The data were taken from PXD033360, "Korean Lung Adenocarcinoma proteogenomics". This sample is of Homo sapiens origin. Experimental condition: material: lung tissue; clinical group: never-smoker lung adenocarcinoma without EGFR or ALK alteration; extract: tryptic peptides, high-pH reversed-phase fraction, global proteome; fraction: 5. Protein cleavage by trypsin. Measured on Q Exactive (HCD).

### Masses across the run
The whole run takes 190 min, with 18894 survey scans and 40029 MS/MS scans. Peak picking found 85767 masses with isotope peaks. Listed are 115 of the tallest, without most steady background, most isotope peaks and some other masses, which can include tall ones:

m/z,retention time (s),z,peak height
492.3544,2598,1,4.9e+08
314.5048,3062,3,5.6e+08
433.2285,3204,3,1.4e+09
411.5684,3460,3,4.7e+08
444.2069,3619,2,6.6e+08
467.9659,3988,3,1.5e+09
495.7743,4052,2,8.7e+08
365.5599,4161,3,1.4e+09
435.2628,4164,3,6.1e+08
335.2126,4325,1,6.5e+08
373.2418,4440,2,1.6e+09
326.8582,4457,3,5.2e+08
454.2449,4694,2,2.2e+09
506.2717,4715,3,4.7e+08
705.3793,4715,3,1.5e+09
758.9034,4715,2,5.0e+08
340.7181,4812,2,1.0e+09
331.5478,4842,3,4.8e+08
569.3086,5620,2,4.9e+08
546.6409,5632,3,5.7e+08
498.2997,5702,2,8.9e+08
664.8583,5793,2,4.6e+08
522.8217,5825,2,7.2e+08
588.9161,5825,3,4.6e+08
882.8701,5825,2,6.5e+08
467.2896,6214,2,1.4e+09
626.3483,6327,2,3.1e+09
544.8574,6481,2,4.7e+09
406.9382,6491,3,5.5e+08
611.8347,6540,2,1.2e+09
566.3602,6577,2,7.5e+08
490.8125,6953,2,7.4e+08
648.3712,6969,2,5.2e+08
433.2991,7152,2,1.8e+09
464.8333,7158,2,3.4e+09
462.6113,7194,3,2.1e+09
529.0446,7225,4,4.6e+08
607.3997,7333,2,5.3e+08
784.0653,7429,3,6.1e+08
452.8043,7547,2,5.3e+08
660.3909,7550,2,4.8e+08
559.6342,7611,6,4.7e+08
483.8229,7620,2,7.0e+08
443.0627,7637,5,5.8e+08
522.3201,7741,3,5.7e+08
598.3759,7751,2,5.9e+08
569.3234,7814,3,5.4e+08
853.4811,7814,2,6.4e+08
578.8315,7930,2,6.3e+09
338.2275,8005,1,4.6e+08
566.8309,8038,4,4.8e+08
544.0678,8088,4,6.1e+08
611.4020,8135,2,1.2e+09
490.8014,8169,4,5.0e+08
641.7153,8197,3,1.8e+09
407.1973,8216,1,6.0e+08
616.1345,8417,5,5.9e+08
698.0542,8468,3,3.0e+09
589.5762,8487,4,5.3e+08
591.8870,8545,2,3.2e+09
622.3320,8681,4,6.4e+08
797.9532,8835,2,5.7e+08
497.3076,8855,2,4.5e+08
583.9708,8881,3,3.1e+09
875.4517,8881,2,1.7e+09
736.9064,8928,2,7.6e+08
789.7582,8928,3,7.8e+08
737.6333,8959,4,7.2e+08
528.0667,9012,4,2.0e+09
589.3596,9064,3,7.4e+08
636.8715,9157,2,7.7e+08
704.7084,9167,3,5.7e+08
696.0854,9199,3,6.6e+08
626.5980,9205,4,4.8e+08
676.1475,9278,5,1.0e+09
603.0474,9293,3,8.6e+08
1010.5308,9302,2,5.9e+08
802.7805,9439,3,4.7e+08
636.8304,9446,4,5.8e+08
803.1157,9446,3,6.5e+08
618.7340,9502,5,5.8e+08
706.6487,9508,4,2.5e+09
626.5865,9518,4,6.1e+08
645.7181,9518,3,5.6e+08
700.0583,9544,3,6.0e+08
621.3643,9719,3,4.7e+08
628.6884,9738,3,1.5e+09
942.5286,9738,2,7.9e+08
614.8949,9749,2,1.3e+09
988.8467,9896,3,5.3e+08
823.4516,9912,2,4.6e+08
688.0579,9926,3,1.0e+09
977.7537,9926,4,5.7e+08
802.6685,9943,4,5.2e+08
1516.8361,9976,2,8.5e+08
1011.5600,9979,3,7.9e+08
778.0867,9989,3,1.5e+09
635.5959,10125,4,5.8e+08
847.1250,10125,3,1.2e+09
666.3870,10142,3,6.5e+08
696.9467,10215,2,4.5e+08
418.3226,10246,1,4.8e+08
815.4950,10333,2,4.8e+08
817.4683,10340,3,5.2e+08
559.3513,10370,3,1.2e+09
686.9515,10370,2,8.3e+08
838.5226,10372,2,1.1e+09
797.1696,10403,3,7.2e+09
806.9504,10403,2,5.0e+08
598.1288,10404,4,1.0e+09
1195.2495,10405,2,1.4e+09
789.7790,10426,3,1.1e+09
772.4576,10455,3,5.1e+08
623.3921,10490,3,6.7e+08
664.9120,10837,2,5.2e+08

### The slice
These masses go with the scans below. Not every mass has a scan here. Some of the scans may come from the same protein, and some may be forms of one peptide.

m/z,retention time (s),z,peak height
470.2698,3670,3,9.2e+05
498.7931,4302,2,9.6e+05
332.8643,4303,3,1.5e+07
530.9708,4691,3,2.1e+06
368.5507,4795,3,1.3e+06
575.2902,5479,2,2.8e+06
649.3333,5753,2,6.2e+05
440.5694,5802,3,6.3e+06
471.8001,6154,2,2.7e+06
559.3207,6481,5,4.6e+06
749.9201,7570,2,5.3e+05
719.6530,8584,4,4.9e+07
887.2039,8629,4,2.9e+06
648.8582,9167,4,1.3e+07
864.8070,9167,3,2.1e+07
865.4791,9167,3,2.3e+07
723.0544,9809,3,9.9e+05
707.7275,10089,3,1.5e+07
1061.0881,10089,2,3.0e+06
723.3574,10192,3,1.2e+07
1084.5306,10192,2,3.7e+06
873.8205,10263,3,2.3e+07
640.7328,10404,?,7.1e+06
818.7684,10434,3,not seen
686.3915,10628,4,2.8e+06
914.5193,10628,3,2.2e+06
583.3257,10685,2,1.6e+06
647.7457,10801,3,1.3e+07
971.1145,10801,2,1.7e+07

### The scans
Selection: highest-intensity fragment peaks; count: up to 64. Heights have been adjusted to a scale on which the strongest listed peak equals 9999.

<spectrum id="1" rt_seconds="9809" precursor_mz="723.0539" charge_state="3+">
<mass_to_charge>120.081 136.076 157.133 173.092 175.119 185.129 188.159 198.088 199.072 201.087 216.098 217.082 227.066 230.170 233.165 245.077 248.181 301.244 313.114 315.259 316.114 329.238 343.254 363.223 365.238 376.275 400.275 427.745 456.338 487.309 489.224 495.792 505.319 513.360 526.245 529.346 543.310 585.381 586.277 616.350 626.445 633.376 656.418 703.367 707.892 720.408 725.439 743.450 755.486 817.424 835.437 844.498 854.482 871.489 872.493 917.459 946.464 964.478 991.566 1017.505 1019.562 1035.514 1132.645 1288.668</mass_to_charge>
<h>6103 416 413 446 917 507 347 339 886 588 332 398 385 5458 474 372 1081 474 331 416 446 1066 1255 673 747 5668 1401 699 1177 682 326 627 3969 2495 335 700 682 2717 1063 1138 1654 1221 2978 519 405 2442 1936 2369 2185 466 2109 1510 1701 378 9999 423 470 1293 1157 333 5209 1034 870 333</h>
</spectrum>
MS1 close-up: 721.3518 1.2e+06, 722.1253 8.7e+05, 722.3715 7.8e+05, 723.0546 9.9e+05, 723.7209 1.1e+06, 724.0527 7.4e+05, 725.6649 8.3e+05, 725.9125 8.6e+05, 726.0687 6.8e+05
Marked peaks:
m/z 120.081: imm F
m/z 157.133: internal LA-CO
m/z 173.092: internal EA-CO
m/z 185.129: internal LA
m/z 198.088: internal SQ-H2O
m/z 199.072: internal SE-H2O
m/z 201.087: internal EA
m/z 216.098: internal SQ
m/z 217.082: internal SE
m/z 227.066: internal ED-H2O
m/z 230.170: tag ion
m/z 245.077: internal ED
m/z 315.259: a1
m/z 316.114: internal AED
m/z 343.254: b1
m/z 376.275: y1
m/z 456.338: b2
m/z 487.309: y2-H2O
m/z 505.319: y2
m/z 585.381: b3
m/z 616.350: y3-NH3
m/z 633.376: y3
m/z 656.418: b4
m/z 720.408: y4
m/z 725.439: b5-H2O
m/z 743.450: b5
m/z 817.424: y5-H2O
m/z 835.437: y5
m/z 844.498: a6
m/z 854.482: b6-H2O
m/z 872.493: b6
m/z 946.464: y6-H2O
m/z 964.478: y6
m/z 991.566: a7
m/z 1017.505: y7-H2O
m/z 1019.562: b7
m/z 1035.514: y7
m/z 1132.645: b8
Sequences that fit:
- (+229.16)-LLEASEFLAEDSQEK(+229.16)	0.99
Source protein: UDP-glucose:glycoprotein glucosyltransferase 1 (UGGT1, Q9NYU2)

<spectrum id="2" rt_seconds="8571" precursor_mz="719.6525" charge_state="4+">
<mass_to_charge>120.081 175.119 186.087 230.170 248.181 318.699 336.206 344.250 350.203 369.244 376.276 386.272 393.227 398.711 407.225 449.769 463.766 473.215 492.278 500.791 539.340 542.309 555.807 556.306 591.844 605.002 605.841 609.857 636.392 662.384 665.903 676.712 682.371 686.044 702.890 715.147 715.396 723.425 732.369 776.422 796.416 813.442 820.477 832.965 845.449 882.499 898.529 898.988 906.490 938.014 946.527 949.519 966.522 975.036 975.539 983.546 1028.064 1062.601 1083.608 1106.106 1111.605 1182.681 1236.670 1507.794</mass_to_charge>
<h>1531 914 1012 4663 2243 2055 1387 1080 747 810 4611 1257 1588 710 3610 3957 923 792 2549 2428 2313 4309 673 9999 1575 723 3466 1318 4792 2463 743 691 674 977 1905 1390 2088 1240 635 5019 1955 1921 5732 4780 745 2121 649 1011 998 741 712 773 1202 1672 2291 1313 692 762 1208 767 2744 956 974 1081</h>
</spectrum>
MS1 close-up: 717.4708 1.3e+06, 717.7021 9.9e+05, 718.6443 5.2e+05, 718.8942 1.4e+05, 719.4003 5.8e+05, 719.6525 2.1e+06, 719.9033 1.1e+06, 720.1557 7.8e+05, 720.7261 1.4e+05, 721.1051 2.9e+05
Marked peaks:
m/z 120.081: imm F
m/z 186.087: internal GQ
m/z 230.170: tag ion
m/z 318.699: y3^2
m/z 350.203: b4^2
m/z 376.276: y1
m/z 386.272: b1
m/z 398.711: b5-NH3^2
m/z 407.225: b5^2
m/z 463.766: b6^2
m/z 492.278: b7^2
m/z 539.340: y2
m/z 556.306: b8^2
m/z 605.002: b14^3
m/z 605.841: b9^2
m/z 609.857: y8^2
m/z 636.392: y3
m/z 662.384: b10^2
m/z 682.371: b4-NH3
m/z 702.890: y10^2
m/z 715.147: precursor-NH3^4
m/z 715.396: precursor-NH3^4 isotope
m/z 723.425: y4
m/z 776.422: y11^2
m/z 796.416: b5-NH3
m/z 813.442: b5
m/z 820.477: y5
m/z 832.965: y12^2
m/z 882.499: y13^2
m/z 938.014: y14-NH3^2
m/z 946.527: y14^2
m/z 949.519: y6
m/z 966.522: b7-NH3
m/z 975.036: y15^2
m/z 975.539: y15^2 isotope
m/z 983.546: b7
m/z 1028.064: b16^2
m/z 1062.601: y7
m/z 1083.608: a8
m/z 1111.605: b8
Sequences that fit:
- (+229.16)-RPSENLGQVLFGERIEPSPYK(+229.16) with an M+1 precursor	0.99
Source protein: Transmembrane 9 superfamily member 2 (TM9SF2, Q99805)

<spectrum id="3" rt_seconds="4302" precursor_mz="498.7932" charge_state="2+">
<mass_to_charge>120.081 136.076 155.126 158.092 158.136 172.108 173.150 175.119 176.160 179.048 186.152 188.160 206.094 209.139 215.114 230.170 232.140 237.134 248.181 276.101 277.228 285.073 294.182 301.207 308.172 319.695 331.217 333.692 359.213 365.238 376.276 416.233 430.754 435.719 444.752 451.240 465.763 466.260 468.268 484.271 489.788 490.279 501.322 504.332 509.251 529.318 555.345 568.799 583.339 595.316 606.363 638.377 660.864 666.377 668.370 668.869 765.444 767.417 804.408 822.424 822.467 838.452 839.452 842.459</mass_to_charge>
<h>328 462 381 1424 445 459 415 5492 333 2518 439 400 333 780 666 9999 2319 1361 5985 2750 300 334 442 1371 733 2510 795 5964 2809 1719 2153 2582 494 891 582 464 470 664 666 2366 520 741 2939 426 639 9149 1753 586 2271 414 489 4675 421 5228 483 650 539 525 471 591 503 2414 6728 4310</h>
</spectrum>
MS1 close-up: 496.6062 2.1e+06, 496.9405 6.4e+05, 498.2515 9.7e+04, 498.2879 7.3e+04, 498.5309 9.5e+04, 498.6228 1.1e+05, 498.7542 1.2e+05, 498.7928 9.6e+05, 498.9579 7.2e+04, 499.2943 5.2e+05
Marked peaks:
m/z 158.092: y1-NH3
m/z 175.119: y1
m/z 209.139: internal HV-CO
m/z 215.114: y2-NH3
m/z 230.170: tag ion
m/z 232.140: y2
m/z 237.134: internal HV
m/z 308.172: internal GLH
m/z 331.217: a1
m/z 333.692: b4^2
m/z 359.213: b1
m/z 416.233: b2
m/z 451.240: y4-NH3
m/z 468.268: y4
m/z 489.788: precursor-H2O^2
m/z 490.279: precursor-NH3^2
m/z 501.322: a3
m/z 529.318: b3
m/z 638.377: y6
m/z 666.377: b4
m/z 765.444: b5
m/z 822.467: b6
Sequences that fit:
- (+229.16)-EGLHVGR	0.98
Source protein: Mitotic interactor and substrate of PLK1 (MISP, Q8IVT2)

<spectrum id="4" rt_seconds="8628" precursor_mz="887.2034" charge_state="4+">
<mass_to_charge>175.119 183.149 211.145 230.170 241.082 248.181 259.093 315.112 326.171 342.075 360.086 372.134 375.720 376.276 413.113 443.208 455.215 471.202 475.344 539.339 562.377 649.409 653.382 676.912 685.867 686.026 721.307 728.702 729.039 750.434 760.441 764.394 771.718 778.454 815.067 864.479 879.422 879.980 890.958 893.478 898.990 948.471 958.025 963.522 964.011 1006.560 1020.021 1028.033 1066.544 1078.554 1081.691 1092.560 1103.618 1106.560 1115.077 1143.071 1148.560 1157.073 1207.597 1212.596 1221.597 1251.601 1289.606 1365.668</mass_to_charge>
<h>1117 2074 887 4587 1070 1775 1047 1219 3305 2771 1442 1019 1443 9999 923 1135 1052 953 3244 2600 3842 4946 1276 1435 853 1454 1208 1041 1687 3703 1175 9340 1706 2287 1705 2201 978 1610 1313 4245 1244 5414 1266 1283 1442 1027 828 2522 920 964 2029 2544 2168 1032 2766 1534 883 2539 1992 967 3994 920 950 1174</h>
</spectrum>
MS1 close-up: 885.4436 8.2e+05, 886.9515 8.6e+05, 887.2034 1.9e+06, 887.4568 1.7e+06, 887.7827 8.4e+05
Marked peaks:
m/z 183.149: internal PL-CO
m/z 211.145: internal PL
m/z 230.170: tag ion
m/z 241.082: internal EE-H2O
m/z 259.093: internal EE
m/z 326.171: internal PLD
m/z 376.276: y1
m/z 455.215: internal EPLD
m/z 475.344: y2
m/z 562.377: y3
m/z 649.409: y4
m/z 676.912: b9^2
m/z 728.702: b16^3
m/z 729.039: b16^3 isotope
m/z 760.441: y5-H2O
m/z 771.718: b17^3
m/z 778.454: y5
m/z 893.478: y6
m/z 898.990: b13^2
m/z 1006.560: y7
m/z 1028.033: b15^2
m/z 1081.691: b7
m/z 1092.560: b16^2
m/z 1103.618: y8
m/z 1148.560: b17-NH3^2
m/z 1157.073: b17^2
m/z 1212.596: b18-H2O^2
m/z 1221.597: b18^2
Sequences that fit:
- (+229.16)-RLLQIIDRDGEEEEEEEEPLDESSVK(+229.16) with an M+1 precursor	0.99
Source protein: Beta-catenin-like protein 1 (CTNNBL1, Q8WYA6)

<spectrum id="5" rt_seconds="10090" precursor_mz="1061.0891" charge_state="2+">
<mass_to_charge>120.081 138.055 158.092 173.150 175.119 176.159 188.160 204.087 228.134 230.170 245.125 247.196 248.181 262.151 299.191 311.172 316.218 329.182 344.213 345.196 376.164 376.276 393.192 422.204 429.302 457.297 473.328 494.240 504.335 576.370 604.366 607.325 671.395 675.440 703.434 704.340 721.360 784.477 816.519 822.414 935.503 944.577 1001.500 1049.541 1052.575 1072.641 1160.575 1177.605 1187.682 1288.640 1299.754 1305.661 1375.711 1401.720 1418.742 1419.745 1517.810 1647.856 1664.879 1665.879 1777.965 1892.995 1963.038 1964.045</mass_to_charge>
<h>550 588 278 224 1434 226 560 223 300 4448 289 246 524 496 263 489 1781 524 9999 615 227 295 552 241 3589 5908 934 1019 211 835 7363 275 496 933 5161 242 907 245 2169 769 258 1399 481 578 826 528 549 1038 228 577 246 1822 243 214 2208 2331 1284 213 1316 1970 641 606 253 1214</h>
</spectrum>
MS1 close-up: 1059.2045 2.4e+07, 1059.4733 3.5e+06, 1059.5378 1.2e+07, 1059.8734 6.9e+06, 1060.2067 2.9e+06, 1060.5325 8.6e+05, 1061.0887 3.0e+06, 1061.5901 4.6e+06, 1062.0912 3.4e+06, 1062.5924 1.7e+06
Marked peaks:
m/z 120.081: imm F
m/z 158.092: y1-NH3
m/z 175.119: y1
m/z 228.134: internal NL
m/z 230.170: tag ion
m/z 245.125: y2-NH3
m/z 262.151: y2
m/z 311.172: internal NLT-H2O
m/z 316.218: a1
m/z 329.182: internal NLT
m/z 344.213: b1
m/z 376.164: y3-NH3
m/z 393.192: y3
m/z 429.302: a2
m/z 457.297: b2
m/z 494.240: y4
m/z 576.370: a3
m/z 604.366: b3
m/z 607.325: y5
m/z 675.440: a4
m/z 703.434: b4
m/z 704.340: y6-NH3
m/z 721.360: y6
m/z 816.519: b5
m/z 822.414: y7
m/z 935.503: y8
m/z 944.577: b6
m/z 1049.541: y9
m/z 1052.575: precursor-NH3^2
m/z 1072.641: b7
m/z 1160.575: y10-NH3
m/z 1177.605: y10
m/z 1288.640: y11-NH3
m/z 1299.754: b9
m/z 1305.661: y11
m/z 1401.720: y12-NH3
m/z 1418.742: y12
m/z 1419.745: y12 isotope
m/z 1517.810: y13
m/z 1647.856: y14-NH3
m/z 1664.879: y14
m/z 1665.879: y14 isotope
m/z 1777.965: y15
Sequences that fit:
- (+229.16)-NIFVLQQNLTNITMSR	0.99
Source protein: Exocyst complex component 4 (EXOC4, Q96A65)

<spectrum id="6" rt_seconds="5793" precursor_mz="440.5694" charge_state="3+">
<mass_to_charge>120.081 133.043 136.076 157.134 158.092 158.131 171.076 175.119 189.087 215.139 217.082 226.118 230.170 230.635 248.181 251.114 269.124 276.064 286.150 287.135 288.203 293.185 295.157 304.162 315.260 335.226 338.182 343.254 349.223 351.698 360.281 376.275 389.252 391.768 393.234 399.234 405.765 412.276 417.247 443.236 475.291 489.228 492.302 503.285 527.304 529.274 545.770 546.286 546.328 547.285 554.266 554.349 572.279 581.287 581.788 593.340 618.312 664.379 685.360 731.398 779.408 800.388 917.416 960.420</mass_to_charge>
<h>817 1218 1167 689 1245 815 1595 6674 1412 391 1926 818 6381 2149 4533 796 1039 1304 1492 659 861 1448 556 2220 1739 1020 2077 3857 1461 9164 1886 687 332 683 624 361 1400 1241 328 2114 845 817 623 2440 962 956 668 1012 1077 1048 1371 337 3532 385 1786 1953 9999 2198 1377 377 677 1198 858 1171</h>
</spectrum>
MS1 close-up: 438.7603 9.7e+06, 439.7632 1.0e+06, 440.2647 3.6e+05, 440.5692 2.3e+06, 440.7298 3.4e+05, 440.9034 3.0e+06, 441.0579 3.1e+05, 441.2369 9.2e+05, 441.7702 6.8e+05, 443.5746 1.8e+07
Marked peaks:
m/z 133.043: imm C(cam)
m/z 158.092: y1-NH3
m/z 175.119: y1
m/z 230.170: tag ion
m/z 230.635: y3^2
m/z 276.064: internal C(+57.02)D
m/z 286.150: y2-H2O
m/z 287.135: y2-NH3
m/z 295.157: y4^2
m/z 304.162: y2
m/z 315.260: a1
m/z 343.254: b1
m/z 351.698: y5^2
m/z 399.234: internal LER
m/z 443.236: y3-NH3
m/z 475.291: a2
m/z 489.228: y7^2
m/z 503.285: b2
m/z 572.279: y4-NH3
m/z 618.312: b3
m/z 685.360: y5-NH3
m/z 731.398: b4
m/z 800.388: y6-NH3
m/z 960.420: y7-NH3
Sequences that fit:
- (+229.16)-LC(+57.02)DLERER	0.99
Source protein: Mitotic interactor and substrate of PLK1 (MISP, Q8IVT2)

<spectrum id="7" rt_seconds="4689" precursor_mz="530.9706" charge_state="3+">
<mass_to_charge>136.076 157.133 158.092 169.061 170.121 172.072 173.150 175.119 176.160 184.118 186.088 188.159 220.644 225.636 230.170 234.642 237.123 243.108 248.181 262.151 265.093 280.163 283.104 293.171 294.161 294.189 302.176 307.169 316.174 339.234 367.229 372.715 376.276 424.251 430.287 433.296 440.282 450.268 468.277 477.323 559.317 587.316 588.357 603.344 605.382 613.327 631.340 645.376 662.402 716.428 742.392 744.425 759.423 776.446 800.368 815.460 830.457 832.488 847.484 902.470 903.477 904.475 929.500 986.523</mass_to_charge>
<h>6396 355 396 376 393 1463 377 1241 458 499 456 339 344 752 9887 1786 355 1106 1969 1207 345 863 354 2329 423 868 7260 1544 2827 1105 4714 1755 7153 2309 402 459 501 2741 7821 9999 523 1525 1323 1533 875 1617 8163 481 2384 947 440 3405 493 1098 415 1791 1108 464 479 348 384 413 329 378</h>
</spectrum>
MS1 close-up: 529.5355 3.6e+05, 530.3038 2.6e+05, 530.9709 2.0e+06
Marked peaks:
m/z 136.076: imm Y
m/z 158.092: internal AN-CO
m/z 172.072: internal NG
m/z 184.118: b1^2
m/z 186.088: internal AN
m/z 225.636: b2-H2O^2
m/z 230.170: tag ion
m/z 234.642: b2^2
m/z 243.108: internal ANG
m/z 294.189: y3-H2O^2
m/z 307.169: b3-H2O^2
m/z 316.174: b3^2
m/z 339.234: a1
m/z 367.229: b1
m/z 372.715: b4^2
m/z 376.276: y1
m/z 440.282: a2
m/z 450.268: b2-H2O
m/z 468.277: b2
m/z 477.323: y2
m/z 588.357: y3-NH3
m/z 603.344: a3
m/z 605.382: y3
m/z 613.327: b3-H2O
m/z 631.340: b3
m/z 645.376: y4-NH3
m/z 662.402: y4
m/z 716.428: a4
m/z 744.425: b4
m/z 759.423: y5-NH3
m/z 776.446: y5
m/z 815.460: b5
m/z 830.457: y6-NH3
m/z 847.484: y6
m/z 929.500: b6
m/z 986.523: b7
Sequences that fit:
- (+229.16)-HTYLANGQTK(+229.16)	0.99
Source protein: Thioredoxin-interacting protein (TXNIP, Q9H3M7)

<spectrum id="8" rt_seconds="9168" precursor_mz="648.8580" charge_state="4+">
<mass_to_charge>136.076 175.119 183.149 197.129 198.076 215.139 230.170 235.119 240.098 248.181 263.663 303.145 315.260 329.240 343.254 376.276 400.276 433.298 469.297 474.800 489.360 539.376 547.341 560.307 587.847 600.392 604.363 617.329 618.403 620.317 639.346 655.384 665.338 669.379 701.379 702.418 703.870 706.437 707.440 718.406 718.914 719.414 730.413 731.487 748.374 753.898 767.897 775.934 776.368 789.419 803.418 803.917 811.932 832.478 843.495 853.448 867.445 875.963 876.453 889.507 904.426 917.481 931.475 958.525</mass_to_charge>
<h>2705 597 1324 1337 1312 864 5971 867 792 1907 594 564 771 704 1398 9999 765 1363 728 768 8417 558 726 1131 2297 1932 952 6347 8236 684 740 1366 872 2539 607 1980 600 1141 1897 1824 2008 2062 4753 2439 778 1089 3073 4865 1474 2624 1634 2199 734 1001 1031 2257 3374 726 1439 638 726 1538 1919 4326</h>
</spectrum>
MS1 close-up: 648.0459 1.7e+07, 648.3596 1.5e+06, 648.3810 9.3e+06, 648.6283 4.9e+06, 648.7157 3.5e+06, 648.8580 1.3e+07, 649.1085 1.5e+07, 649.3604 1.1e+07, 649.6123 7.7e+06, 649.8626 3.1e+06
Marked peaks:
m/z 136.076: imm Y
m/z 230.170: tag ion
m/z 315.260: a1
m/z 343.254: b1
m/z 376.276: y1
m/z 400.276: b2
m/z 489.360: y2
m/z 560.307: b3
m/z 600.392: y3-H2O
m/z 617.329: b4
m/z 618.403: y3
m/z 639.346: b9^2
m/z 702.418: a5
m/z 703.870: b10^2
m/z 730.413: b5
m/z 731.487: y4
m/z 767.897: b11^2
m/z 803.418: b12^2
m/z 803.917: b12^2 isotope
m/z 843.495: b6
m/z 867.445: b13^2
m/z 931.475: b14^2
m/z 958.525: b7
Sequences that fit:
- (+229.16)-LGC(+57.02)GLLDYREQAQQIELK(+229.16)	0.99
Source protein: Presequence protease, mitochondrial (PITRM1, Q5JRX3)

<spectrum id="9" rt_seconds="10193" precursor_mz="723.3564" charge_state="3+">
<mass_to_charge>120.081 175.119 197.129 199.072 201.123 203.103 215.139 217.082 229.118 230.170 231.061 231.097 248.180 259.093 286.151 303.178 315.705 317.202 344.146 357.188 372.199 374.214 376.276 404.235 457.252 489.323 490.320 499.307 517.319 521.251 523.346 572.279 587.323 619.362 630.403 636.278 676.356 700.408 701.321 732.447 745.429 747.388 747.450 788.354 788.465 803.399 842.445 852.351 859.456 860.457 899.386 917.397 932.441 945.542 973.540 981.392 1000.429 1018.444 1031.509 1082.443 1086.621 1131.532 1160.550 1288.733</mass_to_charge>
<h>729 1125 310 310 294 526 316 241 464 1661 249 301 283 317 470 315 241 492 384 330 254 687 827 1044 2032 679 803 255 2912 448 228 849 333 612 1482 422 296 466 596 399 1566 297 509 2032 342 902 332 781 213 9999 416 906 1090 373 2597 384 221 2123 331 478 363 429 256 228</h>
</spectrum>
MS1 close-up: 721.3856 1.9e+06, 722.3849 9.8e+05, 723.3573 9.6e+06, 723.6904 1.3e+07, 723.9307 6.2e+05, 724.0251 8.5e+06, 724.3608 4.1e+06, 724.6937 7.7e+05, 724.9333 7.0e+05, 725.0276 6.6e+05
Marked peaks:
m/z 175.119: y1
m/z 197.129: internal LT-H2O
m/z 199.072: internal ES-H2O
m/z 201.123: internal SL
m/z 203.103: internal TE-CO
m/z 215.139: internal LT
m/z 217.082: internal ES
m/z 229.118: internal LD
m/z 230.170: tag ion
m/z 231.061: internal DD
m/z 231.097: internal TE
m/z 286.151: y2-NH3
m/z 303.178: y2
m/z 317.202: b1
m/z 344.146: internal LDD
m/z 357.188: y3-NH3
m/z 374.214: y3
m/z 404.235: b2
m/z 457.252: y4-CH4SO
m/z 489.323: a3
m/z 499.307: b3-H2O
m/z 517.319: b3
m/z 521.251: y4
m/z 572.279: y5-CH4SO
m/z 630.403: b4
m/z 636.278: y5
m/z 701.321: y6-CH4SO
m/z 745.429: b5
m/z 788.354: y7-CH4SO
m/z 842.445: b6-H2O
m/z 852.351: y7
m/z 860.457: b6
m/z 917.397: y8-CH4SO
m/z 945.542: a7
m/z 973.540: b7
m/z 981.392: y8
m/z 1018.444: y9-CH4SO
m/z 1082.443: y9
m/z 1086.621: b8
m/z 1131.532: y10-CH4SO
Sequences that fit:
- (+229.16)-SSLLDDLLTESEDM(+15.99)AQR	0.99
Source protein: Dynamin-1-like protein (DNM1L, O00429)
Probable co-eluting peptide: (+229.16)-DLETDEVEEFLENK(+229.16), charge 3, m/z 723.37; its peaks: y1 376.276, y2 490.320, b3 587.323, y3 619.362, y4 732.447, b5 803.399, b6 932.441, b7 1031.509, b8 1160.550

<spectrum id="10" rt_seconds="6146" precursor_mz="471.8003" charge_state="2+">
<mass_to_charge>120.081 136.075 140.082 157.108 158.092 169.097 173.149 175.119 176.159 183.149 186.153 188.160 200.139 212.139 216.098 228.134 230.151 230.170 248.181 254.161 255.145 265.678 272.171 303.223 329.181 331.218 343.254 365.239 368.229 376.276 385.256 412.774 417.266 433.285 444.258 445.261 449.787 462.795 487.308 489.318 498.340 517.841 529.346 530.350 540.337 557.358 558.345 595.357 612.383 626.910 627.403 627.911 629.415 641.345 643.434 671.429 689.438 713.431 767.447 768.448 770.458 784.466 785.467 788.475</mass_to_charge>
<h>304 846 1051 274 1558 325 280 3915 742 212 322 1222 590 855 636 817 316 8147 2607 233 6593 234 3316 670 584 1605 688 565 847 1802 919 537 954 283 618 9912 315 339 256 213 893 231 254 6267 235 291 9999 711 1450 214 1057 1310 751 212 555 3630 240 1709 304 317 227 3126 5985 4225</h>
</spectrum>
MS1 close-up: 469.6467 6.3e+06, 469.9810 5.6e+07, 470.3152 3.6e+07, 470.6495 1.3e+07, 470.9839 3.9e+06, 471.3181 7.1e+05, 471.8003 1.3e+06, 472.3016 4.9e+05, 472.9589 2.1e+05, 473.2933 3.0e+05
Marked peaks:
m/z 157.108: y1-H2O
m/z 158.092: y1-NH3
m/z 175.119: y1
m/z 228.134: internal VGA
m/z 230.170: tag ion
m/z 254.161: y2-H2O
m/z 255.145: y2-NH3
m/z 272.171: y2
m/z 303.223: a1
m/z 331.218: b1
m/z 368.229: y3-NH3
m/z 385.256: y3
m/z 462.795: precursor-H2O^2
m/z 487.308: b3
m/z 530.350: a4
m/z 540.337: b4-H2O
m/z 558.345: b4
m/z 595.357: y6-NH3
m/z 612.383: y6
m/z 643.434: a5
m/z 671.429: b5
Sequences that fit:
- (+229.16)-TVGALPR	0.90
Source protein: tRNA-splicing endonuclease subunit Sen34 (TSEN34, Q9BSV6)

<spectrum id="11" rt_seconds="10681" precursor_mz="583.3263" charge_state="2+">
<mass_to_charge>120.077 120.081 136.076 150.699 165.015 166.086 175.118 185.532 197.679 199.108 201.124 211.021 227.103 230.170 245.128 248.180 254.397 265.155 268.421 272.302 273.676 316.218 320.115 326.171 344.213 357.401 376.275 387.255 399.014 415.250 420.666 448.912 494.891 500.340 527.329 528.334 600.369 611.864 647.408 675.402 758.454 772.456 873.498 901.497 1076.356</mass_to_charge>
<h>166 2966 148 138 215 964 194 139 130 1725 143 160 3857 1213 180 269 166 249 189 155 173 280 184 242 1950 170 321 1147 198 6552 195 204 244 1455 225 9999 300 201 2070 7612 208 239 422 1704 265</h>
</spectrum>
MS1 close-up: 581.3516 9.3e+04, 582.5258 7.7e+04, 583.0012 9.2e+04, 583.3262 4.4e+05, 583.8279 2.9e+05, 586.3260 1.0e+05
Marked peaks:
m/z 120.081: imm F
m/z 166.086: y1
m/z 199.108: internal PE-CO
m/z 227.103: internal PE
m/z 230.170: tag ion
m/z 245.128: internal FP
m/z 265.155: y2
m/z 316.218: a1
m/z 326.171: internal PEV
m/z 344.213: b1
m/z 387.255: a2
m/z 415.250: b2
m/z 500.340: a3
m/z 528.334: b3
m/z 647.408: a4
m/z 675.402: b4
m/z 772.456: b5
m/z 873.498: a6
m/z 901.497: b6
Sequences that fit:
- (+229.16)-NALFPEVF	0.99
Source protein: Mitotic interactor and substrate of PLK1 (MISP, Q8IVT2)

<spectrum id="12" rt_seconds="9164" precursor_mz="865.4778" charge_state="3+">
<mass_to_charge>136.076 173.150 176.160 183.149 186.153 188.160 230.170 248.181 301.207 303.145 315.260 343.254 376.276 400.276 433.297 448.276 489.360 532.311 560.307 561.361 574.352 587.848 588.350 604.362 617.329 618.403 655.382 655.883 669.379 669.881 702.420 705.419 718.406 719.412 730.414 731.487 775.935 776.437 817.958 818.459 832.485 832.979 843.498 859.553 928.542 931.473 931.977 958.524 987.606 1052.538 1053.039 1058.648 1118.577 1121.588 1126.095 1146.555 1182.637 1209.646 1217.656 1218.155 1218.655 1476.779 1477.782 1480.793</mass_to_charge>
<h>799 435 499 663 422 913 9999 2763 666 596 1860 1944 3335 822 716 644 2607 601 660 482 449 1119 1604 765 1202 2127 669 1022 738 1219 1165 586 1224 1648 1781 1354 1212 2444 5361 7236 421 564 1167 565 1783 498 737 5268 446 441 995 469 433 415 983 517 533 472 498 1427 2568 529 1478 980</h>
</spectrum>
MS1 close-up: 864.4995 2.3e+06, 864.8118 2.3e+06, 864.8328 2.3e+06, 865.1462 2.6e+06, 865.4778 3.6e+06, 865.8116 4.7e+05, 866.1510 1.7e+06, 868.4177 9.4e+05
Marked peaks:
m/z 136.076: imm Y
m/z 230.170: tag ion
m/z 315.260: a1
m/z 343.254: b1
m/z 376.276: y1
m/z 400.276: b2
m/z 489.360: y2
m/z 532.311: a3
m/z 560.307: b3
m/z 617.329: b4
m/z 618.403: y3
m/z 702.420: a5
m/z 730.414: b5
m/z 731.487: y4
m/z 817.958: y11^2
m/z 818.459: y11^2 isotope
m/z 843.498: b6
m/z 859.553: y5
m/z 931.473: b14^2
m/z 931.977: b14^2 isotope
m/z 958.524: b7
m/z 987.606: y6
m/z 1052.538: b16^2
m/z 1053.039: b16^2 isotope
m/z 1058.648: y7
m/z 1121.588: b8
Sequences that fit:
- (+229.16)-LGC(+57.02)GLLDYREQAQQIELK(+229.16) with an M+2 precursor	0.98
Source protein: Presequence protease, mitochondrial (PITRM1, Q5JRX3)

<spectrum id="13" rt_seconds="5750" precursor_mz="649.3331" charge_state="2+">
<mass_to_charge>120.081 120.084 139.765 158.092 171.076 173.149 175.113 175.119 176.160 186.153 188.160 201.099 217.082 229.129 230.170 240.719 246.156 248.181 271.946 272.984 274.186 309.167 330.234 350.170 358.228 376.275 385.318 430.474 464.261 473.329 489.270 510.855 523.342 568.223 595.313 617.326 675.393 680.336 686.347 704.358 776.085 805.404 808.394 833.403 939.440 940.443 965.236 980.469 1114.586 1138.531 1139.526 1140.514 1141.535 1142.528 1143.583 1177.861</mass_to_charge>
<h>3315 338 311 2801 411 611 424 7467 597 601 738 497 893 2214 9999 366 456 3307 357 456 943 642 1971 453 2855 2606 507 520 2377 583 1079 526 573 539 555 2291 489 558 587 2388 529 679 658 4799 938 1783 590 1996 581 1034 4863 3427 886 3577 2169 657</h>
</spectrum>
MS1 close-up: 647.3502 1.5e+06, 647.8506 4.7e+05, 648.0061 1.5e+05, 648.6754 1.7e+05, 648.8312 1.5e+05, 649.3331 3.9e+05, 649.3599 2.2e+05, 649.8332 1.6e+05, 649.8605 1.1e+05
Marked peaks: nothing assigned
Sequences that fit: unassigned

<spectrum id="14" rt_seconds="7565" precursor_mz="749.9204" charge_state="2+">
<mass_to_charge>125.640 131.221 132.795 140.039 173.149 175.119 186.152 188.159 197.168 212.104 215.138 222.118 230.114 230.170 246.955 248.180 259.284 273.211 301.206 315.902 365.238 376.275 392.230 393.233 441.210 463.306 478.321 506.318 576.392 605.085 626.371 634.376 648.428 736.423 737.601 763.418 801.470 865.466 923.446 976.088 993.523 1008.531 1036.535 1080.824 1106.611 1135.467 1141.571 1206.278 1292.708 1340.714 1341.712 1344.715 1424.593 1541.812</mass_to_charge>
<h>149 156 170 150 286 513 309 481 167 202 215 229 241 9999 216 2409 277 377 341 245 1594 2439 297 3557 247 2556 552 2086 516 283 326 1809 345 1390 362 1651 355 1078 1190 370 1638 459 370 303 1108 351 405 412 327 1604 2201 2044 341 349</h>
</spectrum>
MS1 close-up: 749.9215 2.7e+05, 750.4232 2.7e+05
Marked peaks:
m/z 230.170: tag ion
m/z 365.238: a1
m/z 376.275: y1
m/z 393.233: b1
m/z 463.306: y2
m/z 478.321: a2
m/z 506.318: b2
m/z 576.392: y3
m/z 634.376: b3
m/z 736.423: y4
m/z 763.418: b4
m/z 865.466: y5
m/z 923.446: b5
m/z 993.523: y6
m/z 1036.535: b6
m/z 1106.611: y7
Sequences that fit:
- (+229.16)-YLQEC(+57.02)LSK(+229.16)	0.99
Source protein: RUN and FYVE domain-containing protein 2 (RUFY2, Q8WXA3)

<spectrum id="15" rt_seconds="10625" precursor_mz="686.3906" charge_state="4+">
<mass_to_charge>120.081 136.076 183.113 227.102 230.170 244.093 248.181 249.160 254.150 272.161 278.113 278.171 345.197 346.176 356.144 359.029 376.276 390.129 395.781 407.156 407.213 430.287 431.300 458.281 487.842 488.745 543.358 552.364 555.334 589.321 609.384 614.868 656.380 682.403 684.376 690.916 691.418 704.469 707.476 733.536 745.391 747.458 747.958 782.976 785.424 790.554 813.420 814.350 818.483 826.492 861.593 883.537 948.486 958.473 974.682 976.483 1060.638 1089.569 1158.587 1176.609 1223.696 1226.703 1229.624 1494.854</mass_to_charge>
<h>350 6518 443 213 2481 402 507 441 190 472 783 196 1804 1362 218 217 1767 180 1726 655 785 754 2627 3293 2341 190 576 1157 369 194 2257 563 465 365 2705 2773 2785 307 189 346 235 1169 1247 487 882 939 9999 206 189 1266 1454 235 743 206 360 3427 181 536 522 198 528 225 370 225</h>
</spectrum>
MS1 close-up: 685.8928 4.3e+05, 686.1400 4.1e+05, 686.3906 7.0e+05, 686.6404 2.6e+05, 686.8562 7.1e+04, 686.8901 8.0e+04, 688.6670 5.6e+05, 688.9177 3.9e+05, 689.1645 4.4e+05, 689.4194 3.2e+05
Marked peaks:
m/z 136.076: imm Y
m/z 227.102: internal PE
m/z 230.170: tag ion
m/z 244.093: internal NE
m/z 254.150: internal LSA-H2O
m/z 272.161: internal LSA
m/z 278.113: internal YN
m/z 345.197: b1
m/z 356.144: internal PEE
m/z 376.276: y1
m/z 395.781: y3^2
m/z 407.156: internal YNE
m/z 430.287: a2
m/z 431.300: y4^2
m/z 458.281: b2
m/z 487.842: y5^2
m/z 543.358: y6-H2O^2
m/z 552.364: y6^2
m/z 555.334: b3
m/z 609.384: y7^2
m/z 656.380: a4
m/z 682.403: y8-NH3^2
m/z 684.376: b4
m/z 690.916: y8^2
m/z 691.418: y8^2 isotope
m/z 733.536: y2
m/z 747.458: y9^2
m/z 747.958: y9^2 isotope
m/z 782.976: y10^2
m/z 785.424: a5
m/z 790.554: y3
m/z 813.420: b5
m/z 826.492: y11^2
m/z 861.593: y4
m/z 948.486: a6
m/z 958.473: b6-H2O
m/z 974.682: y5
m/z 976.483: b6
m/z 1089.569: b7
m/z 1158.587: b8-H2O
m/z 1176.609: b8
m/z 1229.624: b9-H2O
Sequences that fit:
- (+229.16)-DLPEEYLSAIYNEIAGK(+229.16)K(+229.16) with an M+2 precursor	0.99
Source protein: Brefeldin A-inhibited guanine nucleotide-exchange protein 1 (ARFGEF1, Q9Y6D6)

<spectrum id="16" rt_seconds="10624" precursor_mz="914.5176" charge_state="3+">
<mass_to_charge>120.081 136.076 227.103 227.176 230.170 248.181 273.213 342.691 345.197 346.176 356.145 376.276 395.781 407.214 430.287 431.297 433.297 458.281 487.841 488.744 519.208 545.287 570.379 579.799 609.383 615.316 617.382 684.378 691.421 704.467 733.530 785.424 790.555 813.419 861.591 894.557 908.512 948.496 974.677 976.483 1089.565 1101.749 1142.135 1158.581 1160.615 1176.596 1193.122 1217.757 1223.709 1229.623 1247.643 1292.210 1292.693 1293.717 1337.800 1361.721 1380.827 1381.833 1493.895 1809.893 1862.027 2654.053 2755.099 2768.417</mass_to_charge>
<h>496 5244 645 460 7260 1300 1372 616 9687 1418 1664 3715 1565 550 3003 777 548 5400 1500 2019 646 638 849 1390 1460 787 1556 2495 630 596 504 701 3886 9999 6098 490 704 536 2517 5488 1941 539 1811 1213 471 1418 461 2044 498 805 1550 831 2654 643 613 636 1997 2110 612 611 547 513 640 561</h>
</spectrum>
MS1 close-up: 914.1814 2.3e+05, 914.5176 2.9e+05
Marked peaks:
m/z 136.076: imm Y
m/z 227.103: internal PE
m/z 230.170: tag ion
m/z 345.197: b1
m/z 356.145: internal PEE
m/z 376.276: y1
m/z 395.781: y3^2
m/z 430.287: a2
m/z 431.297: y4^2
m/z 458.281: b2
m/z 487.841: y5^2
m/z 519.208: internal PEEY
m/z 609.383: y7^2
m/z 684.378: b4
m/z 733.530: y2
m/z 785.424: a5
m/z 790.555: y3
m/z 813.419: b5
m/z 861.591: y4
m/z 908.512: precursor-NH3^3
m/z 974.677: y5
m/z 976.483: b6
m/z 1089.565: b7
m/z 1142.135: y16^2
m/z 1158.581: b8-H2O
m/z 1176.596: b8
m/z 1217.757: y7
m/z 1229.623: b9-H2O
m/z 1247.643: b9
m/z 1380.827: y8
m/z 1381.833: y8 isotope
m/z 1493.895: y9
Sequences that fit:
- (+229.16)-DLPEEYLSAIYNEIAGK(+229.16)K(+229.16) with an M+1 precursor	0.99
Source protein: Brefeldin A-inhibited guanine nucleotide-exchange protein 1 (ARFGEF1, Q9Y6D6)

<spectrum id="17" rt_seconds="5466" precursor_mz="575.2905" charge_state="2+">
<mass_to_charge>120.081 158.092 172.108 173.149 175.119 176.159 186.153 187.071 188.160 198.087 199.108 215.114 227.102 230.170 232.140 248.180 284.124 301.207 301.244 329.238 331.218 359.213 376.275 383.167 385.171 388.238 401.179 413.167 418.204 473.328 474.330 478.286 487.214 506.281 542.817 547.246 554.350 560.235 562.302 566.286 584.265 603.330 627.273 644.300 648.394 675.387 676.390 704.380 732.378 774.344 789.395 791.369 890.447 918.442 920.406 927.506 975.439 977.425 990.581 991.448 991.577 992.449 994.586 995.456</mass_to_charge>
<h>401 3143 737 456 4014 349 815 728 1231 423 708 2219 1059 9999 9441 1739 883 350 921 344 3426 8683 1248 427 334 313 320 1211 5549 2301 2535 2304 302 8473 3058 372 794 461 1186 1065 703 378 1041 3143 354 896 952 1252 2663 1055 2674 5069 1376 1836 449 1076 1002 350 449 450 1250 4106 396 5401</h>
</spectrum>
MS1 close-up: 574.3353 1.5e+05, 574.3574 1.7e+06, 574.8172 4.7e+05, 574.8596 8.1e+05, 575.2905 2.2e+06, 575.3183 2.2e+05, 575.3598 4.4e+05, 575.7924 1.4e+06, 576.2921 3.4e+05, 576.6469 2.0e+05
Marked peaks:
m/z 120.081: imm F
m/z 158.092: y1-NH3
m/z 175.119: y1
m/z 187.071: internal EG
m/z 199.108: internal PE-CO
m/z 215.114: y2-NH3
m/z 227.102: internal PE
m/z 230.170: tag ion
m/z 232.140: y2
m/z 284.124: internal PEG
m/z 331.218: a1
m/z 359.213: b1
m/z 401.179: y4-NH3
m/z 413.167: internal PEGE
m/z 418.204: y4
m/z 478.286: a2
m/z 506.281: b2
m/z 547.246: y5
m/z 566.286: precursor-H2O^2
m/z 603.330: b3
m/z 627.273: y6-NH3
m/z 644.300: y6
m/z 704.380: a4
m/z 732.378: b4
m/z 774.344: y7-NH3
m/z 789.395: b5
m/z 791.369: y7
m/z 890.447: a6
m/z 918.442: b6
Sequences that fit:
- (+229.16)-EFPEGEGR	0.99
Source protein: Interferon-induced, double-stranded RNA-activated protein kinase (EIF2AK2, P19525)

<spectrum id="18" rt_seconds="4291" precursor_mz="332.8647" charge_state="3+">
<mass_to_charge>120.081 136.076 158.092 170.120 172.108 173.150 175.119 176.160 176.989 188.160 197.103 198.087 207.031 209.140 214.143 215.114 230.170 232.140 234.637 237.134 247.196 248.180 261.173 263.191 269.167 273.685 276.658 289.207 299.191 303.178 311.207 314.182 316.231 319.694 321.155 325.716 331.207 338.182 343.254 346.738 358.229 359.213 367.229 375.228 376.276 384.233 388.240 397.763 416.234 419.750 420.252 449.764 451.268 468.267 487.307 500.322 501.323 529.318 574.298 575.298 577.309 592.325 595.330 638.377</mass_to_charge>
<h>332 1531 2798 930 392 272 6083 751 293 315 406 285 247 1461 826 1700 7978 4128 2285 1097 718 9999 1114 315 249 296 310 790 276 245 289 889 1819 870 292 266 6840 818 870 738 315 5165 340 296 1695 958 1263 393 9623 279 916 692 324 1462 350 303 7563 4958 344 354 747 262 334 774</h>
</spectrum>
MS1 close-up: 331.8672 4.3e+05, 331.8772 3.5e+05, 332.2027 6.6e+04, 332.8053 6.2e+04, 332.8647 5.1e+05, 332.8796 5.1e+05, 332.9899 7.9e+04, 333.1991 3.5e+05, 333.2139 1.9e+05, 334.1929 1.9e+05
Same neutral mass as scan 3, in a different charge state and at about the same time. Recurring here: that scan's b1, b2, b3, y1, y2, y4 and y6.
Marked peaks:
m/z 158.092: y1-NH3
m/z 175.119: y1
m/z 209.140: internal HV-CO
m/z 215.114: y2-NH3
m/z 230.170: tag ion
m/z 232.140: y2
m/z 234.637: y4^2
m/z 237.134: internal HV
m/z 314.182: y3-NH3
m/z 319.694: y6^2
m/z 331.207: y3
m/z 359.213: b1
m/z 388.240: a2
m/z 416.234: b2
m/z 468.267: y4
m/z 501.323: a3
m/z 529.318: b3
m/z 638.377: y6
Sequences that fit:
- (+229.16)-EGLHVGR	0.99
Source protein: Mitotic interactor and substrate of PLK1 (MISP, Q8IVT2)

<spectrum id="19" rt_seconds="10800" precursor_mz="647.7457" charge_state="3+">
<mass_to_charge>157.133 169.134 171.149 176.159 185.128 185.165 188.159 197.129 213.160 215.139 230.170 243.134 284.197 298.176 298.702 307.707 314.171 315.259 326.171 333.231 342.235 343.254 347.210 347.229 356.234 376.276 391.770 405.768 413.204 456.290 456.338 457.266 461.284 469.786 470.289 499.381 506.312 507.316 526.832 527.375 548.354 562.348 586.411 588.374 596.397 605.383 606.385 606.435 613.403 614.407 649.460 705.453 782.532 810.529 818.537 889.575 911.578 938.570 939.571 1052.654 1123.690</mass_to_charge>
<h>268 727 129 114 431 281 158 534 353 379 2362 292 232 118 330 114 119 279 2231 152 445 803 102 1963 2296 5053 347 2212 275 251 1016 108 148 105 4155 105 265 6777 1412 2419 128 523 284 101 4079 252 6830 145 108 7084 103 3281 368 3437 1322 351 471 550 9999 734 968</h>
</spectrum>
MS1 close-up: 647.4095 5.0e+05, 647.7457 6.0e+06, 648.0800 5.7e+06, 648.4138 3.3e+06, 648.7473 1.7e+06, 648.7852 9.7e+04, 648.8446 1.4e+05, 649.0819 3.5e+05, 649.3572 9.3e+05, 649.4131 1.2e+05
Marked peaks:
m/z 157.133: internal LA-CO
m/z 169.134: internal PV-CO
m/z 185.128: internal LA
m/z 185.165: internal LV-CO
m/z 197.129: internal PV
m/z 213.160: internal LV
m/z 215.139: internal EL-CO
m/z 230.170: tag ion
m/z 243.134: internal EL
m/z 284.197: internal ALV
m/z 314.171: internal ELA
m/z 315.259: a1
m/z 326.171: internal PVE
m/z 343.254: b1
m/z 376.276: y1
m/z 413.204: internal SPVE
m/z 456.338: b2
m/z 499.381: a3
m/z 507.316: y2
m/z 527.375: b3
m/z 586.411: a4
m/z 588.374: y3-H2O
m/z 596.397: b4-H2O
m/z 606.385: y3
m/z 614.407: b4
m/z 705.453: y4
m/z 782.532: a6
m/z 810.529: b6
m/z 818.537: y5
m/z 889.575: y6
m/z 911.578: a7
m/z 939.571: b7
m/z 1052.654: b8
m/z 1123.690: b9
Sequences that fit:
- (+229.16)-ILASPVELALVVMK(+229.16)	0.99
Source protein: UDP-glucose:glycoprotein glucosyltransferase 1 (UGGT1, Q9NYU2)

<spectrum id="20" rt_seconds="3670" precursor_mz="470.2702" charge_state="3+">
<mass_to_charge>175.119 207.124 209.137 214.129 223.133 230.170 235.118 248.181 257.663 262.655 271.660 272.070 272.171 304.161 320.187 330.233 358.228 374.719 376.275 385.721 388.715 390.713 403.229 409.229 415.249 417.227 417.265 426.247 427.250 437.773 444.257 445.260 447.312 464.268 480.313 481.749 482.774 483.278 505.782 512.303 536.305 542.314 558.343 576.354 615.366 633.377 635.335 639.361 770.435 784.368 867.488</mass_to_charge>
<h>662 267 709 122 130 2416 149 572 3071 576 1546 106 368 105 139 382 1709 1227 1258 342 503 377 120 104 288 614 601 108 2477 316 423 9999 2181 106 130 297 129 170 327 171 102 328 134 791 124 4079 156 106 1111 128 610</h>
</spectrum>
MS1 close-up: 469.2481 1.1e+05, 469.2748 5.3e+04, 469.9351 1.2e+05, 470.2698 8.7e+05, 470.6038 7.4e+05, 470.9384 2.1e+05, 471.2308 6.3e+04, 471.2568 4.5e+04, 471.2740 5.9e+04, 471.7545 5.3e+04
Marked peaks:
m/z 207.124: internal PH-CO
m/z 230.170: tag ion
m/z 235.118: internal PH
m/z 330.233: a1
m/z 358.228: b1
m/z 376.275: y1
m/z 385.721: y5^2
m/z 388.715: b5^2
m/z 417.227: b6^2
m/z 417.265: a2
m/z 427.250: b2-H2O
m/z 445.260: b2
m/z 447.312: y2
m/z 464.268: precursor-H2O^3
m/z 481.749: b7^2
m/z 482.774: y7^2
m/z 542.314: b3
m/z 558.343: y3-H2O
m/z 576.354: y3
m/z 615.366: y4-H2O
m/z 633.377: y4
m/z 639.361: b4
m/z 770.435: y5
m/z 867.488: y6
Sequences that fit:
- (+229.16)-QSPPHGEAK(+229.16)	0.99
Source protein: Brefeldin A-inhibited guanine nucleotide-exchange protein 1 (ARFGEF1, Q9Y6D6)

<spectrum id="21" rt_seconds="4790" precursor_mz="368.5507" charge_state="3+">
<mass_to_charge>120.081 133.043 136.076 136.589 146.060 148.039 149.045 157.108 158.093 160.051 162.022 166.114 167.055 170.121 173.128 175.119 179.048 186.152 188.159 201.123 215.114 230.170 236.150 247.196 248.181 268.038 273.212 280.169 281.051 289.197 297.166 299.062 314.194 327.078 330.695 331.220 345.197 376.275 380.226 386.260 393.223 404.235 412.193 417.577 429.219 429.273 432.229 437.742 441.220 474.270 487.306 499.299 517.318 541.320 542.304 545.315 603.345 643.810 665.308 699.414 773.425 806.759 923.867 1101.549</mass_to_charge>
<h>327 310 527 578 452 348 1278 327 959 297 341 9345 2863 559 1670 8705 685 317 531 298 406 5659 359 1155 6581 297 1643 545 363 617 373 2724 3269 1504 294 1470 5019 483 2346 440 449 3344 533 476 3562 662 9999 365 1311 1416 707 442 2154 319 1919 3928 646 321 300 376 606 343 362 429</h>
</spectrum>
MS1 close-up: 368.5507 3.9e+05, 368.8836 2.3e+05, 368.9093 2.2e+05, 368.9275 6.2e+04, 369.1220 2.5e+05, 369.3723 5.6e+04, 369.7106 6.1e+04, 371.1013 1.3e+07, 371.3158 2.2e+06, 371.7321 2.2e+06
Marked peaks:
m/z 157.108: y1-H2O
m/z 158.093: y1-NH3
m/z 166.114: y2^2
m/z 173.128: internal SL-CO
m/z 175.119: y1
m/z 201.123: internal SL
m/z 215.114: y3-NH3^2
m/z 230.170: tag ion
m/z 280.169: y4^2
m/z 314.194: y2-NH3
m/z 331.220: y2
m/z 345.197: b1
m/z 380.226: y6^2
m/z 404.235: a2
m/z 429.219: y3-NH3
m/z 432.229: b2
m/z 517.318: a3
m/z 541.320: y4-H2O
m/z 542.304: y4-NH3
m/z 545.315: b3
m/z 773.425: b5
Sequences that fit:
- (+229.16)-DSLIDRR	0.95
Source protein: PAXIP1-associated glutamate-rich protein 1 (PAGR1, Q9BTK6)

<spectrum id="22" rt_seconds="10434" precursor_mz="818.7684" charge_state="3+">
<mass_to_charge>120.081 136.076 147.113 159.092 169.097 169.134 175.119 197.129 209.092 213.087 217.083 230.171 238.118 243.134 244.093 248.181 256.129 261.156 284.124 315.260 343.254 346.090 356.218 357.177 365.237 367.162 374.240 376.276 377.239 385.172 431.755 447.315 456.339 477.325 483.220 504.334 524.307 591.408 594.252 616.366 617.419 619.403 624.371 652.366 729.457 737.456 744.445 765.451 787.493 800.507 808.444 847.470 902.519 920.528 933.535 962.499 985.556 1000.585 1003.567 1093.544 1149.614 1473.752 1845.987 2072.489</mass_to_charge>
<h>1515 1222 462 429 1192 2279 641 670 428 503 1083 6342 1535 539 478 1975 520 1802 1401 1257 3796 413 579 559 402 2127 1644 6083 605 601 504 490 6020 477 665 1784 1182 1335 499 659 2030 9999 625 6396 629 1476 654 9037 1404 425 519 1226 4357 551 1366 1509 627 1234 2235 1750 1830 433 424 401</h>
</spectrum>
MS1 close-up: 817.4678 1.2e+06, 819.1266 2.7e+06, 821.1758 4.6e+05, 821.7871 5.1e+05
Marked peaks:
m/z 120.081: imm F
m/z 230.171: tag ion
m/z 238.118: internal PAS-H2O
m/z 256.129: internal PAS
m/z 346.090: internal DDD
m/z 357.177: internal DLQ
m/z 376.276: y1
m/z 377.239: b1
m/z 385.172: internal PASE
m/z 504.334: y2
m/z 524.307: b2
m/z 617.419: y3
m/z 624.371: a3
m/z 652.366: b3
m/z 737.456: a4
m/z 765.451: b4
m/z 847.470: y5
m/z 933.535: b6
m/z 962.499: y6
m/z 1093.544: y7
m/z 1149.614: b8
Sequences that fit:
- (+229.16)-FFQIPASEVLMDDDLQK(+229.16)	0.99
Source protein: Protection of telomeres protein 1 (POT1, Q9NUX5)

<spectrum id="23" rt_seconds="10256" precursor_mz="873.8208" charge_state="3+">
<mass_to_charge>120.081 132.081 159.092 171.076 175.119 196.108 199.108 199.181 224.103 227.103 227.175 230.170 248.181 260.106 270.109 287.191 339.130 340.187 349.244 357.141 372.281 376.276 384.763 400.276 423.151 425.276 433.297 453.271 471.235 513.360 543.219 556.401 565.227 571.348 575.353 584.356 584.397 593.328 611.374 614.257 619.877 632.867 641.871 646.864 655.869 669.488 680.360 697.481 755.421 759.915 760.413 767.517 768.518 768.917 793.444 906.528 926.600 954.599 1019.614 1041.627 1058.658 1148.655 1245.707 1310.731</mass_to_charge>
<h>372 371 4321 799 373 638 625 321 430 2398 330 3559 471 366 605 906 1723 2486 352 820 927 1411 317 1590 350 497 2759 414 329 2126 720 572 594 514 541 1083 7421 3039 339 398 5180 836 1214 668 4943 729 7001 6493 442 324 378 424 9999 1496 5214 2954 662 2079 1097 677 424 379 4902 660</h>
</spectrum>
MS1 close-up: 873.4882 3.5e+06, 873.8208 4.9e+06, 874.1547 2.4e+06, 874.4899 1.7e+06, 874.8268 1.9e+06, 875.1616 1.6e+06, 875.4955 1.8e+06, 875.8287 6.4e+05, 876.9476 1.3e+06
Marked peaks:
m/z 159.092: imm W
m/z 199.108: internal PE-CO
m/z 199.181: internal IL-CO
m/z 227.103: internal PE
m/z 227.175: internal IL
m/z 230.170: tag ion
m/z 287.191: b1
m/z 340.187: internal PEL
m/z 372.281: a2
m/z 376.276: y1
m/z 400.276: b2
m/z 433.297: y2
m/z 453.271: internal PELL
m/z 513.360: b3
m/z 556.401: a4
m/z 584.397: b4
m/z 593.328: y3
m/z 669.488: a5
m/z 680.360: y4
m/z 697.481: b5
m/z 768.518: b6
m/z 793.444: y5
m/z 906.528: y6
m/z 926.600: a7
m/z 954.599: b7
m/z 1019.614: y7
m/z 1041.627: b8
m/z 1148.655: y8
m/z 1245.707: y9
m/z 1310.731: b11-CH4SO
Sequences that fit:
- (+229.16)-GILAIAWSM(+15.99)ADPELLLSC(+57.02)GK(+229.16)	0.90
Source protein: Protein transport protein Sec31A (SEC31A, O94979)

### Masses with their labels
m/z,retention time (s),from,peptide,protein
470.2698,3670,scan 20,(+229.16)-QSPPHGEAK(+229.16),ARFGEF1
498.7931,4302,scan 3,(+229.16)-EGLHVGR,MISP
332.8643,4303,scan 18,(+229.16)-EGLHVGR,MISP
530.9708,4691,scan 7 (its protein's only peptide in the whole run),(+229.16)-HTYLANGQTK(+229.16),TXNIP (rests on one peptide)
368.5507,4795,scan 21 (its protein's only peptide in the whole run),(+229.16)-DSLIDRR,PAGR1 (rests on one peptide)
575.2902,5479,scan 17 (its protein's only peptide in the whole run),(+229.16)-EFPEGEGR,EIF2AK2 (rests on one peptide)
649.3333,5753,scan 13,not assigned,-
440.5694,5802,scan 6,(+229.16)-LC(+57.02)DLERER,MISP
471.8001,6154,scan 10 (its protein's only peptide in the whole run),(+229.16)-TVGALPR,TSEN34 (rests on one peptide)
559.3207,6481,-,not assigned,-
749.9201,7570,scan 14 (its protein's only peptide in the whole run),(+229.16)-YLQEC(+57.02)LSK(+229.16),RUFY2 (rests on one peptide)
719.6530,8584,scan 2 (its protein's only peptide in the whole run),(+229.16)-RPSENLGQVLFGERIEPSPYK(+229.16) with an M+1 precursor,TM9SF2 (rests on one peptide)
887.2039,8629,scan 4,(+229.16)-RLLQIIDRDGEEEEEEEEPLDESSVK(+229.16) with an M+1 precursor,CTNNBL1
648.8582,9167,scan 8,(+229.16)-LGC(+57.02)GLLDYREQAQQIELK(+229.16),PITRM1
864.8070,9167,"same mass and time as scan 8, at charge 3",(+229.16)-LGC(+57.02)GLLDYREQAQQIELK(+229.16),PITRM1
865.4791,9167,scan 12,(+229.16)-LGC(+57.02)GLLDYREQAQQIELK(+229.16) with an M+2 precursor,PITRM1
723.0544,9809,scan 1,(+229.16)-LLEASEFLAEDSQEK(+229.16),UGGT1
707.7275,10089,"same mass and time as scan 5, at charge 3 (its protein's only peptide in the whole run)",(+229.16)-NIFVLQQNLTNITMSR,EXOC4 (rests on one peptide)
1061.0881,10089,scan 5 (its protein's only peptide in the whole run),(+229.16)-NIFVLQQNLTNITMSR,EXOC4 (rests on one peptide)
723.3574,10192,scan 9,(+229.16)-SSLLDDLLTESEDM(+15.99)AQR,DNM1L
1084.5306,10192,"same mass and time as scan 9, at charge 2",(+229.16)-SSLLDDLLTESEDM(+15.99)AQR,DNM1L
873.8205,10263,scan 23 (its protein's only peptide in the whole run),(+229.16)-GILAIAWSM(+15.99)ADPELLLSC(+57.02)GK(+229.16),SEC31A (rests on one peptide)
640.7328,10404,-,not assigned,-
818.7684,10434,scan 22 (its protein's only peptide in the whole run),(+229.16)-FFQIPASEVLMDDDLQK(+229.16),POT1 (rests on one peptide)
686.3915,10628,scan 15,(+229.16)-DLPEEYLSAIYNEIAGK(+229.16)K(+229.16) with an M+2 precursor,ARFGEF1
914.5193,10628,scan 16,(+229.16)-DLPEEYLSAIYNEIAGK(+229.16)K(+229.16) with an M+1 precursor,ARFGEF1
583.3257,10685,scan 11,(+229.16)-NALFPEVF,MISP
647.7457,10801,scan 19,(+229.16)-ILASPVELALVVMK(+229.16),UGGT1
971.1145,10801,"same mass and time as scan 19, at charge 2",(+229.16)-ILASPVELALVVMK(+229.16),UGGT1

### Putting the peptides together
- Scans 1 and 19: 2 peptides of UDP-glucose:glycoprotein glucosyltransferase 1 (UGGT1, Q9NYU2). These scans cover residues 61-75 and 334-347 of its 1555 residues.
- Scans 3, 6, 11 and 18: 3 peptides of Mitotic interactor and substrate of PLK1 (MISP, Q8IVT2). These scans cover residues 136-143, 368-374 and 567-574 of its 679 residues.
- Scans 15, 16 and 20: 2 peptides of Brefeldin A-inhibited guanine nucleotide-exchange protein 1 (ARFGEF1, Q9Y6D6). These scans cover residues 51-59 and 864-881 of its 1849 residues.